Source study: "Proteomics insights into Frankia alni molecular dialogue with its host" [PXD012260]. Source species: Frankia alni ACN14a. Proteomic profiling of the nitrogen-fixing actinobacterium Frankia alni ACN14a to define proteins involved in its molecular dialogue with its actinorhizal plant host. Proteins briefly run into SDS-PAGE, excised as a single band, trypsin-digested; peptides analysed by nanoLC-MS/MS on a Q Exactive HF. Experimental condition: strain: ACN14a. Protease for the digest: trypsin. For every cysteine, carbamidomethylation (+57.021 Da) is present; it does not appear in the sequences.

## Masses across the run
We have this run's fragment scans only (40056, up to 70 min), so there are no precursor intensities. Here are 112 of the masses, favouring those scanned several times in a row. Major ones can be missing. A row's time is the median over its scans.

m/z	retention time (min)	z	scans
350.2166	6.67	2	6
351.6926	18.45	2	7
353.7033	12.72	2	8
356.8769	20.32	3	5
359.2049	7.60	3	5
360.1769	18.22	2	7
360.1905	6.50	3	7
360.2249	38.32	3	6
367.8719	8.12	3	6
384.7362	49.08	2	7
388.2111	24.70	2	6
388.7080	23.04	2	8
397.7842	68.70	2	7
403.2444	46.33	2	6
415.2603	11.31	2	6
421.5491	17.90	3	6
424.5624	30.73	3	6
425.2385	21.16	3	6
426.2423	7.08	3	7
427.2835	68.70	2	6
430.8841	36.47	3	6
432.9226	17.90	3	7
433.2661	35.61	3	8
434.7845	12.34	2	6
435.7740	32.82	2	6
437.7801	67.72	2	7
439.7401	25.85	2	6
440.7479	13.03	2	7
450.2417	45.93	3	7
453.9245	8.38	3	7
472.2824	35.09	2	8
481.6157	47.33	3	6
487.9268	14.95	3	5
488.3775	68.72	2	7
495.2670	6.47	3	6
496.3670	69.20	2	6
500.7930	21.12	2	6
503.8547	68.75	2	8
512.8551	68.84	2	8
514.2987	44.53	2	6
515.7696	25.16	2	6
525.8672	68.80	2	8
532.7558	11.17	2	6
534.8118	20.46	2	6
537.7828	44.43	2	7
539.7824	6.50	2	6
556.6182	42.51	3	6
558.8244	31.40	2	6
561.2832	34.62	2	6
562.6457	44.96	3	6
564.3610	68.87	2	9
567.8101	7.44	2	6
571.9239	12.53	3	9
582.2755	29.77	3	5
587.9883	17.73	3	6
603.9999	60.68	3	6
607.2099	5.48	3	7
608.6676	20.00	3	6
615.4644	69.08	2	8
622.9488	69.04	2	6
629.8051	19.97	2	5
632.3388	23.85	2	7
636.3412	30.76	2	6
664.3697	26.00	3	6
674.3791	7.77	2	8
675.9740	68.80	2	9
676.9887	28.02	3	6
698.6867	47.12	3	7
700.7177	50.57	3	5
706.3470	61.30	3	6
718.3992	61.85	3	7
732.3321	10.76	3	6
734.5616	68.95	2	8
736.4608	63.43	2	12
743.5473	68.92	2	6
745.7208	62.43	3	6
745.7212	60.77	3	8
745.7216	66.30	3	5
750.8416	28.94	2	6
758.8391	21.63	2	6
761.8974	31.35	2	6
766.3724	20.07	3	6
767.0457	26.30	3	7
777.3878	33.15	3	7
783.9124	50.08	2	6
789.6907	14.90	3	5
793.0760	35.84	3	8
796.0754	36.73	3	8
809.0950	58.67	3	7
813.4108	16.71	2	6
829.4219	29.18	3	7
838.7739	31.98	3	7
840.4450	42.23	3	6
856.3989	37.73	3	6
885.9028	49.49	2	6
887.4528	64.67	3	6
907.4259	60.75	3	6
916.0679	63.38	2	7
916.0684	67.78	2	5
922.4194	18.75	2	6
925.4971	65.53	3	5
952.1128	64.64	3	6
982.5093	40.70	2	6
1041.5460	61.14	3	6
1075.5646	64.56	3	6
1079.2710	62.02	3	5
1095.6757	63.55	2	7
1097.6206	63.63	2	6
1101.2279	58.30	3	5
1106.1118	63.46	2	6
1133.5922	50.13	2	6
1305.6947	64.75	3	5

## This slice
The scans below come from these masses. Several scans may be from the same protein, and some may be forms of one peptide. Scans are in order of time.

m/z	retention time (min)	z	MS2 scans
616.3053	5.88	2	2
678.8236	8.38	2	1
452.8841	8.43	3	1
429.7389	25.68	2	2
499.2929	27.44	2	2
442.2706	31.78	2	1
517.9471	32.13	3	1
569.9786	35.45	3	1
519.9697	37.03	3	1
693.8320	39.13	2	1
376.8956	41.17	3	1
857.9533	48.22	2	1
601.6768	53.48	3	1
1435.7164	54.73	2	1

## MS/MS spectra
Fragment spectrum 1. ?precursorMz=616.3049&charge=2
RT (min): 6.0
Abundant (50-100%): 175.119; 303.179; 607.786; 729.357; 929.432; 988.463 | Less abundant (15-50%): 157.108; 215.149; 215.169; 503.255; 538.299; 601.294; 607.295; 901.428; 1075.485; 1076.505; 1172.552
Interpretation: RSPSTAEAEQR
Probability: 99%
Peak assignments: y(1)-H2O+ 157.108; y(1)+ 175.119; y(2)+ 303.179; y(4)+ 503.255; p-H2O++ 607.295; p-NH3++ 607.786; b(7)+ 729.357; b(9)+ 929.432; y(9)+ 988.463; y(10)+ 1075.485

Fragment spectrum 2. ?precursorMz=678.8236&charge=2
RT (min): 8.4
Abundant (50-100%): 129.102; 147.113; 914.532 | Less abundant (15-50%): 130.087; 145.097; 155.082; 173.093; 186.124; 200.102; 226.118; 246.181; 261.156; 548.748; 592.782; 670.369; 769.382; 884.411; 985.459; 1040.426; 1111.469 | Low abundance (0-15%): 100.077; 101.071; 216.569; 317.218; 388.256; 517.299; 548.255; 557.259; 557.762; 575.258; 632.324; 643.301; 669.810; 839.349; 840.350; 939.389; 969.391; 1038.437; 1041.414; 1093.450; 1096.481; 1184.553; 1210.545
Interpretation: ATAQTDHDEAAVK
Probability: 99%
Peak assignments: Q immonium 101.071; y(1)-H2O+ 129.102; y(1)-NH3+ 130.087; a(2)+ 145.097; y(1)+ 147.113; b(2)-H2O+ 155.082; b(2)+ 173.093; internal AQ 200.102; b(3)-H2O+ 226.118; y(2)+ 246.181; y(3)+ 317.218; y(4)+ 388.256; y(5)+ 517.299; y(10)-H2O++ 548.255; y(10)-NH3++ 548.748; y(10)++ 557.259; y(10)++ 13C 557.762; y(11)++ 592.782; y(6)+ 632.324; y(12)++ 643.301; p-H2O++ 669.810; y(7)+ 769.382; b(8)+ 840.350; y(8)+ 884.411; b(9)+ 969.391; y(9)+ 985.459; b(10)+ 1040.426; b(11)-H2O+ 1093.450; y(10)-NH3+ 1096.481; b(11)+ 1111.469; y(11)+ 1184.553; b(12)+ 1210.545

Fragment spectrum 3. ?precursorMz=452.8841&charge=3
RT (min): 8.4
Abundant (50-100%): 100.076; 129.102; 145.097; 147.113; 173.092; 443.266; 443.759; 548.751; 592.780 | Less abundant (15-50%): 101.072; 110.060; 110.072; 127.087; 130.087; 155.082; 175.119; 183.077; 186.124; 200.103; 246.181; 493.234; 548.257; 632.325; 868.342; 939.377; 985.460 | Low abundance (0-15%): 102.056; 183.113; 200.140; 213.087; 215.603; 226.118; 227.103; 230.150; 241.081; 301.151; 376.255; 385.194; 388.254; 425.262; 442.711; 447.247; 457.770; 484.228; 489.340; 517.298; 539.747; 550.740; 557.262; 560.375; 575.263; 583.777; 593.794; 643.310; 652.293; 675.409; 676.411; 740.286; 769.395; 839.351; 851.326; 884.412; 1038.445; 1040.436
The same neutral mass as scan 2, at another charge and at about the same time. The peaks in common include scan 2's y(4)+, y(5)+, y(6)+, y(8)+, y(9)+, y(10)++, y(11)++ and y(12)++.
Interpretation: ATAQTDHDEAAVK
Probability: 99%
Peak assignments: Q immonium 101.072; E immonium 102.056; H immonium 110.072; y(1)-H2O+ 129.102; y(1)-NH3+ 130.087; a(2)+ 145.097; y(1)+ 147.113; b(2)-H2O+ 155.082; b(2)+ 173.092; internal AQ 200.103; b(3)-H2O+ 226.118; y(2)+ 246.181; internal TAQ 301.151; y(7)++ 385.194; y(4)+ 388.254; y(8)++ 442.711; y(9)-H2O++ 484.228; y(9)++ 493.234; y(5)+ 517.298; y(10)-H2O++ 548.257; y(10)-NH3++ 548.751; y(10)++ 557.262; y(11)-H2O++ 583.777; y(11)++ 592.780; y(6)+ 632.325; y(12)++ 643.310; y(8)+ 884.412; y(9)+ 985.460; b(10)+ 1040.436

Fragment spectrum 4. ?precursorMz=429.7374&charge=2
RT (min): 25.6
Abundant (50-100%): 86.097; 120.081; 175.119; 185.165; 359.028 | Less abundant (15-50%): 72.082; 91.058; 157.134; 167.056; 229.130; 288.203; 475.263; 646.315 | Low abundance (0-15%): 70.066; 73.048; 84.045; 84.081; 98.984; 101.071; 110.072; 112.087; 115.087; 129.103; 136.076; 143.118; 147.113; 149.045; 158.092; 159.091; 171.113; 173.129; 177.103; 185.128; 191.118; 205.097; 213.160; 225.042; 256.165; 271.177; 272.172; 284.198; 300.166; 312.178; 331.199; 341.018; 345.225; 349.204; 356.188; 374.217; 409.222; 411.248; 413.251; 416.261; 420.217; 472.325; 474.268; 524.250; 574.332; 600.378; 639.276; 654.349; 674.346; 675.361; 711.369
Interpretation: IVGDADLR
Probability: 95%
Peak assignments: V immonium 72.082; L/I immonium 86.097; R-NH3 immonium 112.087; y(1)-NH3+ 158.092; y(1)+ 175.119; a(2)+ 185.165; b(2)+ 213.160; y(2)-NH3+ 271.177; y(2)+ 288.203; y(4)+ 474.268; y(6)+ 646.315
Likely co-fragmented peptide: VALVTGAAR (2+, m/z 429.26): b(2)+ 171.113; b(3)+ 284.198; y(4)+ 374.217; y(5)+ 475.263; y(6)+ 574.332

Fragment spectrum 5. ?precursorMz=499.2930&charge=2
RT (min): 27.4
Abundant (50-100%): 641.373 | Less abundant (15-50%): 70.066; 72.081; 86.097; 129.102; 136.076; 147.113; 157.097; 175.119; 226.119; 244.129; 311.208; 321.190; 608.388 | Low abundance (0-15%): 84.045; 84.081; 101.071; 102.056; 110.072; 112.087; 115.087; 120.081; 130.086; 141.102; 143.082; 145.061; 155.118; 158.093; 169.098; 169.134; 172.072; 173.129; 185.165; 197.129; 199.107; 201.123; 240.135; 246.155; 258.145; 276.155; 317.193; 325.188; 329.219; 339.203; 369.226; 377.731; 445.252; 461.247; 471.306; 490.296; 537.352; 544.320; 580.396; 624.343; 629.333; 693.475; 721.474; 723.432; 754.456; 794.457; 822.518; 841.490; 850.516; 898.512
Interpretation: VGSLPVQAAR
Probability: 99%
Peak assignments: P immonium 70.066; V immonium 72.081; Q-NH3 immonium 84.045; L/I immonium 86.097; Q immonium 101.071; R-NH3 immonium 112.087; internal AA-CO 115.087; a(2)+ 129.102; internal AA 143.082; internal GS 145.061; b(2)+ 157.097; y(1)-NH3+ 158.093; internal PV-CO 169.134; internal SL-CO 173.129; y(1)+ 175.119; internal PV 197.129; internal SL 201.123; b(3)-H2O+ 226.119; internal GSL-H2O 240.135; b(3)+ 244.129; y(2)+ 246.155; internal GSL 258.145; y(3)+ 317.193; y(6)++ 321.190; internal PVQ 325.188; b(4)-H2O+ 339.203; y(7)++ 377.731; y(4)+ 445.252; y(5)+ 544.320; y(6)-NH3+ 624.343; y(6)+ 641.373; y(7)+ 754.456; y(8)+ 841.490; y(9)+ 898.512

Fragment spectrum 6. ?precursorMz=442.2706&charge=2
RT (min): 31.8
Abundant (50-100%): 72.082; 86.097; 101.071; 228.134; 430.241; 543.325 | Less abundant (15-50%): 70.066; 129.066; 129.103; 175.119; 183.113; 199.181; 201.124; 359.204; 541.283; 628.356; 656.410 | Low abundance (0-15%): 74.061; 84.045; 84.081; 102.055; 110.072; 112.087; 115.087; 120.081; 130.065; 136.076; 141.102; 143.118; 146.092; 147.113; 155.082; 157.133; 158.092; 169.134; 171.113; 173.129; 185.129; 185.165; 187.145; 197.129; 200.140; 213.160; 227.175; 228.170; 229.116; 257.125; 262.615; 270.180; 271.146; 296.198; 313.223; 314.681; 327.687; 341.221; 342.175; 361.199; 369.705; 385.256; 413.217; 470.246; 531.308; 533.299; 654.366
Interpretation: AGVLLAPSR
Probability: 99%
Peak assignments: P immonium 70.066; V immonium 72.082; L/I immonium 86.097; a(2)+ 101.071; R-NH3 immonium 112.087; b(2)+ 129.066; internal LA-CO 157.133; y(1)-NH3+ 158.092; y(1)+ 175.119; internal LA 185.129; internal VL-CO 185.165; internal LL-CO 199.181; a(3)+ 200.140; internal VL 213.160; internal LL 227.175; b(3)+ 228.134; internal GVL 270.180; a(4)+ 313.223; b(4)+ 341.221; y(3)-NH3+ 342.175; y(3)+ 359.204; y(4)-NH3+ 413.217; y(4)+ 430.241; y(5)+ 543.325; y(6)+ 656.410

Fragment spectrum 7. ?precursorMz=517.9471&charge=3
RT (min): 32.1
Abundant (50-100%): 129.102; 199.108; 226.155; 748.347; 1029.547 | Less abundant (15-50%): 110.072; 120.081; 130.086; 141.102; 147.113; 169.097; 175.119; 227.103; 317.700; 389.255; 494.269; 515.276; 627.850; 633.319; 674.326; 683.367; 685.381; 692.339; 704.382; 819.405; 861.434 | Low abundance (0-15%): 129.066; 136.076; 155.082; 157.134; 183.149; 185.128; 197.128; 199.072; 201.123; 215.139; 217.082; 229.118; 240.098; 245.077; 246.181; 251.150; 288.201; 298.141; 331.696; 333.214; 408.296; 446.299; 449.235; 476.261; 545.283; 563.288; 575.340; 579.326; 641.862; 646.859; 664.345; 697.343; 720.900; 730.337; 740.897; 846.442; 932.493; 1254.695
Interpretation: APEPKPIDEELSVK
Probability: 99%
Peak assignments: y(1)-H2O+ 129.102; y(1)-NH3+ 130.086; a(2)+ 141.102; y(1)+ 147.113; b(2)+ 169.097; y(4)-NH3++ 215.139; y(2)+ 246.181; b(3)+ 298.141; y(3)+ 333.214; y(4)+ 446.299; y(13)+++ 494.269; y(9)++ 515.276; y(5)+ 575.340; y(10)++ 579.326; y(11)++ 627.850; y(12)-H2O++ 683.367; internal PIDEEL 697.343; y(6)+ 704.382; y(13)++ 740.897; y(7)+ 819.405; y(8)+ 932.493; y(9)+ 1029.547; y(11)+ 1254.695

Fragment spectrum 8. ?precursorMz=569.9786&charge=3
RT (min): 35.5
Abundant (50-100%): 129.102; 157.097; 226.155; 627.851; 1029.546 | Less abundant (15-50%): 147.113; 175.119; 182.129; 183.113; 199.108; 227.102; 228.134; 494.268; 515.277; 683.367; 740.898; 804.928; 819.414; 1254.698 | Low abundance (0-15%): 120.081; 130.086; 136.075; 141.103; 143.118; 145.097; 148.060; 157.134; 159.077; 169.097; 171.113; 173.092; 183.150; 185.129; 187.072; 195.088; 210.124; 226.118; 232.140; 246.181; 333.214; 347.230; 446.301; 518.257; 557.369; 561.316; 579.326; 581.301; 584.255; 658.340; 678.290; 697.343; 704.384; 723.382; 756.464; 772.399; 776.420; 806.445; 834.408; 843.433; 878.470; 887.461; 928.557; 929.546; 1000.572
Relative to scan 7, this peptide measures about 156.09 Da heavier. Recurring here: scan 7's y(7)+, y(9)+, y(9)++, y(10)++, y(11)+, y(11)++, y(13)++ and y(13)+++.
Interpretation: VGAPEPKPIDEELSVK
Probability: 99%
Peak assignments: a(2)+ 129.102; y(1)-NH3+ 130.086; internal AP-CO 141.103; y(1)+ 147.113; b(2)+ 157.097; internal AP 169.097; internal PE-CO 199.108; b(3)-H2O+ 210.124; internal GAP 226.118; internal PK 226.155; internal PE 227.102; b(3)+ 228.134; y(2)+ 246.181; y(3)+ 333.214; y(4)+ 446.301; y(13)+++ 494.268; y(9)++ 515.277; y(10)++ 579.326; internal PIDEE 584.255; y(11)++ 627.851; y(12)-H2O++ 683.367; internal PIDEEL 697.343; y(6)+ 704.384; y(13)++ 740.898; b(15)-H2O++ 772.399; y(15)++ 804.928; y(7)+ 819.414; y(9)+ 1029.546; y(11)+ 1254.698

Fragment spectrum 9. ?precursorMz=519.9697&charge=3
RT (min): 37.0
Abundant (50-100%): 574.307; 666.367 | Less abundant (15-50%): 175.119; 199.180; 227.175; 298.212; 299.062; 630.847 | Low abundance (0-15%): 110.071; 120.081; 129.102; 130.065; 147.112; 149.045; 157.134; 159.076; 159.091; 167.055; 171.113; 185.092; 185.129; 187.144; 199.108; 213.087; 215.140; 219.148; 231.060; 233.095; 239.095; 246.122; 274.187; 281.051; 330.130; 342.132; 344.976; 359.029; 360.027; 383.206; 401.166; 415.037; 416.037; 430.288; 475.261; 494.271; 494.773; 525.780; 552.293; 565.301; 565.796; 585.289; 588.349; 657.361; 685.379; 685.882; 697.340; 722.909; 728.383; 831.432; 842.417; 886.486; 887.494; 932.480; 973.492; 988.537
Interpretation: LLALPTTTTSEVRR
Probability: 99%
Peak assignments: internal LA-CO 157.134; internal PT-CO 171.113; y(1)+ 175.119; internal LA 185.129; internal PT 199.108; a(2)+ 199.180; b(2)+ 227.175; b(3)+ 298.212; y(3)+ 430.288; y(8)++ 475.261; y(9)++ 525.780; y(10)-H2O++ 565.301; y(10)-NH3++ 565.796; y(10)++ 574.307; y(11)++ 630.847; y(12)-H2O++ 657.361; y(12)++ 666.367; y(13)++ 722.909; y(7)-NH3+ 831.432; y(8)-NH3+ 932.480

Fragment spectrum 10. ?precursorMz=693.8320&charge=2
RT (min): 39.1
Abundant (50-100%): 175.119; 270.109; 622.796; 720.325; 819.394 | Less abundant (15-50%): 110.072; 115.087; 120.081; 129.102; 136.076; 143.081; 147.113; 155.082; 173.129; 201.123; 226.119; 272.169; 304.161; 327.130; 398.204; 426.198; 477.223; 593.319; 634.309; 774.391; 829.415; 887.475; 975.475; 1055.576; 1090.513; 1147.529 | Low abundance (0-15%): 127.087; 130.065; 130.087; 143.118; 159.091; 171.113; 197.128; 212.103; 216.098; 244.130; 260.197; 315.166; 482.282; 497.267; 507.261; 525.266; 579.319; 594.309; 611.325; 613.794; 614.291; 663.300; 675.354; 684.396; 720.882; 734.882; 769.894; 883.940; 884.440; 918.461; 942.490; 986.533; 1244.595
Interpretation: AAPGDGVVGWCAAR
Probability: 99%
Peak assignments: a(2)+ 115.087; b(2)+ 143.081; W immonium 159.091; y(1)+ 175.119; internal APG 226.119; internal PGD 270.109; internal PGDG 327.130; internal PGDGV 426.198; y(4)+ 477.223; internal PGDGVV 525.266; y(12)-H2O++ 613.794; y(12)-H2O++ 13C 614.291; y(12)++ 622.796; y(5)+ 663.300; y(6)+ 720.325; y(7)+ 819.394; y(8)+ 918.461; y(9)+ 975.475; y(10)+ 1090.513; y(11)+ 1147.529; y(12)+ 1244.595

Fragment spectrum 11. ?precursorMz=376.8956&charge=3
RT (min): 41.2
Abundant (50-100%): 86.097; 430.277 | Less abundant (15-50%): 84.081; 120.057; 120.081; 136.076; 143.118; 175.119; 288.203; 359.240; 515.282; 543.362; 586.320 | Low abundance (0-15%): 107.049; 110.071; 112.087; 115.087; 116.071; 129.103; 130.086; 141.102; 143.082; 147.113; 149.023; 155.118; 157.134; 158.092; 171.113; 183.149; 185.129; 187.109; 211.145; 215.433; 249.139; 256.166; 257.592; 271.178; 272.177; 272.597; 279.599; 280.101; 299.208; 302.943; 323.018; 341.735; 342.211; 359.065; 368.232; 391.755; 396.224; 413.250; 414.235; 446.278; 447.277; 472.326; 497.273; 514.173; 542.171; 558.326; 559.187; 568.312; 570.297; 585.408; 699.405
Interpretation: KGLDTALAALR
Probability: 99%
Peak assignments: K-NH3 immonium 84.081; L/I immonium 86.097; R-NH3 immonium 112.087; internal AA-CO 115.087; b(3)-H2O++ 141.102; internal AA 143.082; internal GL-CO 143.118; internal AL-CO 157.134; y(1)-NH3+ 158.092; internal GL 171.113; y(1)+ 175.119; internal AL 185.129; b(5)-H2O++ 249.139; internal ALA 256.166; y(2)-NH3+ 271.178; y(2)+ 288.203; b(3)+ 299.208; y(3)-NH3+ 342.211; y(3)+ 359.240; b(4)-H2O+ 396.224; y(4)-NH3+ 413.250; b(4)+ 414.235; y(4)+ 430.277; b(5)-H2O+ 497.273; b(5)+ 515.282; y(5)+ 543.362; a(6)+ 558.326; b(6)-H2O+ 568.312; b(6)+ 586.320; b(7)+ 699.405

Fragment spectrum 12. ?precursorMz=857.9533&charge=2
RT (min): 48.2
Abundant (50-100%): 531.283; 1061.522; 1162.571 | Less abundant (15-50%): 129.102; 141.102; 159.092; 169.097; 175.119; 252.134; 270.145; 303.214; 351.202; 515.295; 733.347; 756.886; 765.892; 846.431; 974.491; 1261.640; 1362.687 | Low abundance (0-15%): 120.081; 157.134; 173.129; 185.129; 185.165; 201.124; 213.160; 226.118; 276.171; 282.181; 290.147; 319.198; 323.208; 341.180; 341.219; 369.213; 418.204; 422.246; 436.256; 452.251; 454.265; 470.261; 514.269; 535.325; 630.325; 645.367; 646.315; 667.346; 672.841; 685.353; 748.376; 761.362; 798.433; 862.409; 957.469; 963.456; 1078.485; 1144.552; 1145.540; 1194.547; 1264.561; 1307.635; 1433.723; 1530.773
Interpretation: ALPATVTSQISDLQDR
Probability: 99%
Peak assignments: internal PA-CO 141.102; a(2)+ 157.134; internal PA 169.097; internal TV-CO 173.129; y(1)+ 175.119; b(2)+ 185.129; internal TV 201.124; internal PAT-H2O 252.134; internal PAT 270.145; b(3)+ 282.181; y(2)+ 290.147; internal PATV 369.213; y(3)+ 418.204; b(5)-H2O+ 436.256; b(5)+ 454.265; internal PATVT 470.261; b(6)-H2O+ 535.325; y(5)+ 646.315; y(12)-H2O++ 672.841; y(6)+ 733.347; y(14)-H2O++ 756.886; y(14)++ 765.892; y(7)+ 846.431; y(8)-NH3+ 957.469; y(8)+ 974.491; y(9)+ 1061.522; y(10)-H2O+ 1144.552; y(10)-NH3+ 1145.540; y(10)+ 1162.571; y(11)+ 1261.640; y(12)+ 1362.687; y(13)+ 1433.723; y(14)+ 1530.773

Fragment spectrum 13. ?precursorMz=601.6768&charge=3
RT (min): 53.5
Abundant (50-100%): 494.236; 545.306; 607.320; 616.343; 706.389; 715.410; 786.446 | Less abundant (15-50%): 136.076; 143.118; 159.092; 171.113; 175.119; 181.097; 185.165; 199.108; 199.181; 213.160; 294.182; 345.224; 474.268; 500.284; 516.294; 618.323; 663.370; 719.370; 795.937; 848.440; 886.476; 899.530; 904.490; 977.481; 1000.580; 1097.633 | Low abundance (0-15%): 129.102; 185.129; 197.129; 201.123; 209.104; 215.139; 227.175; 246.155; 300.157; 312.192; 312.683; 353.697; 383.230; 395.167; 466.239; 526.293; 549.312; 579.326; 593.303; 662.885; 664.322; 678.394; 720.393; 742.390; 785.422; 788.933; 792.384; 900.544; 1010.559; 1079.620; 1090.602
Interpretation: HADAVIVPTLAVAAEVAR
Probability: 99%
Peak assignments: internal AV-CO 143.118; internal AV 171.113; y(1)+ 175.119; internal PT-H2O 181.097; internal LA 185.129; internal VI-CO 185.165; internal VP 197.129; internal PT 199.108; b(2)+ 209.104; internal VI 213.160; internal TL 215.139; y(2)+ 246.155; internal PTL-H2O 294.182; internal AEV 300.157; internal PTL 312.192; y(3)+ 345.224; b(7)++ 353.697; internal PTLA 383.230; b(4)+ 395.167; a(5)+ 466.239; y(4)+ 474.268; b(5)+ 494.236; b(10)-H2O++ 500.284; y(5)+ 545.306; a(6)+ 579.326; b(6)+ 607.320; y(6)+ 616.343; a(7)+ 678.394; b(7)+ 706.389; y(7)+ 715.410; y(8)+ 786.446; b(9)-H2O+ 886.476; y(9)+ 899.530; b(9)+ 904.490; y(10)+ 1000.580; y(11)-H2O+ 1079.620; y(11)+ 1097.633

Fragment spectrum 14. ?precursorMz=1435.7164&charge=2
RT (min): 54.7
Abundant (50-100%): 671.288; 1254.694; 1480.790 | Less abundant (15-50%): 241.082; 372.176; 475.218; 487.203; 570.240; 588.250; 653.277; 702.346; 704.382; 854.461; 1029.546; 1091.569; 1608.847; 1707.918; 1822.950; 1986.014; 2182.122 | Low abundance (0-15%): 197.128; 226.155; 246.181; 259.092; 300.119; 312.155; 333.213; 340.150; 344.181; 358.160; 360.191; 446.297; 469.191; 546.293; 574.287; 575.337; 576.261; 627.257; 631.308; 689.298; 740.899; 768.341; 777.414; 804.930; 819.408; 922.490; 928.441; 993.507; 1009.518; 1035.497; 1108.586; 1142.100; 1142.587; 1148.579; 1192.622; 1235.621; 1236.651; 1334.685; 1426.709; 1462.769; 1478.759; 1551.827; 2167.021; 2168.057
Compared with scan 8, the neutral mass is about 1162.50 Da heavier. Shared peaks include scan 8's y(3)+, y(4)+, y(6)+, y(7)+, y(9)+, y(11)+, y(13)++ and y(15)++.
Interpretation: [Acetyl]-SEIDTTPVYDVGAPEPKPIDEELSVK
Probability: 99%
Peak assignments: internal PV 197.128; internal PK 226.155; b(2)-H2O+ 241.082; y(2)+ 246.181; b(2)+ 259.092; y(3)+ 333.213; internal EID-H2O 340.150; a(3)+ 344.181; internal EID 358.160; internal PVY 360.191; b(3)+ 372.176; y(4)+ 446.297; b(4)-H2O+ 469.191; internal PVYD 475.218; b(4)+ 487.203; b(5)-H2O+ 570.240; internal PVYDV 574.287; y(5)+ 575.337; b(5)+ 588.250; internal PVYDVG 631.308; b(6)-H2O+ 671.288; b(6)+ 689.298; y(6)+ 704.382; y(13)++ 740.899; b(7)-H2O+ 768.341; y(15)++ 804.930; y(7)+ 819.408; y(16)++ 854.461; y(18)++ 993.507; y(9)+ 1029.546; y(20)++ 1091.569; y(21)++ 1142.100; y(22)++ 1192.622; y(11)+ 1254.694; p-H2O++ 1426.709; y(13)-H2O+ 1462.769; y(13)+ 1480.790; y(14)+ 1551.827; y(15)+ 1608.847; y(16)+ 1707.918; y(17)+ 1822.950; y(18)+ 1986.014; y(20)+ 2182.122

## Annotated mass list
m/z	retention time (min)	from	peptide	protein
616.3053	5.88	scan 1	RSPSTAEAEQR	Uncharacterized protein (Q0RS44)
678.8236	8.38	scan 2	ATAQTDHDEAAVK	Uncharacterized protein (Q0RS44)
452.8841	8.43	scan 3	ATAQTDHDEAAVK	Uncharacterized protein (Q0RS44)
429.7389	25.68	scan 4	IVGDADLR	Glycosyl transferase (Q0RRA7)
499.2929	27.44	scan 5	VGSLPVQAAR	Uncharacterized protein (Q0RS44)
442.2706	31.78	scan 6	AGVLLAPSR	Glycosyl transferase (Q0RRA7)
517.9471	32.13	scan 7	APEPKPIDEELSVK	Uncharacterized protein (Q0RDK0)
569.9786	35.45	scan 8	VGAPEPKPIDEELSVK	Uncharacterized protein (Q0RDK0)
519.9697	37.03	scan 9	LLALPTTTTSEVRR	Uncharacterized protein (Q0RS44)
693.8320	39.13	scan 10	AAPGDGVVGWCAAR	Glycosyl transferase (Q0RRA7)
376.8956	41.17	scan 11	KGLDTALAALR	Glycosyl transferase (Q0RRA7)
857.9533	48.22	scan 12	ALPATVTSQISDLQDR	Uncharacterized protein (Q0RS44)
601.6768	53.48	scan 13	HADAVIVPTLAVAAEVAR	Glycosyl transferase (Q0RRA7)
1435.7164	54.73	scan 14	[Acetyl]-SEIDTTPVYDVGAPEPKPIDEELSVK	Uncharacterized protein (Q0RDK0)

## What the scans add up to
- Scans 1, 2, 3, 5, 9 and 12: 5 peptides of Uncharacterized protein (FRAAL0955, Q0RS44). These scans cover residues 26-38, 66-79, 84-93, 104-119 and 140-150 of its 183 residues.
- Scans 4, 6, 10, 11 and 13: 5 peptides of Glycosyl transferase (FRAAL1252, Q0RRA7). These scans cover residues 33-46, 241-258, 311-321, 375-383 and 435-442 of its 486 residues.
- Scans 7, 8 and 14: 3 peptides of Uncharacterized protein (FRAAL5837, Q0RDK0). These scans cover residues 2-27 of its 87 residues.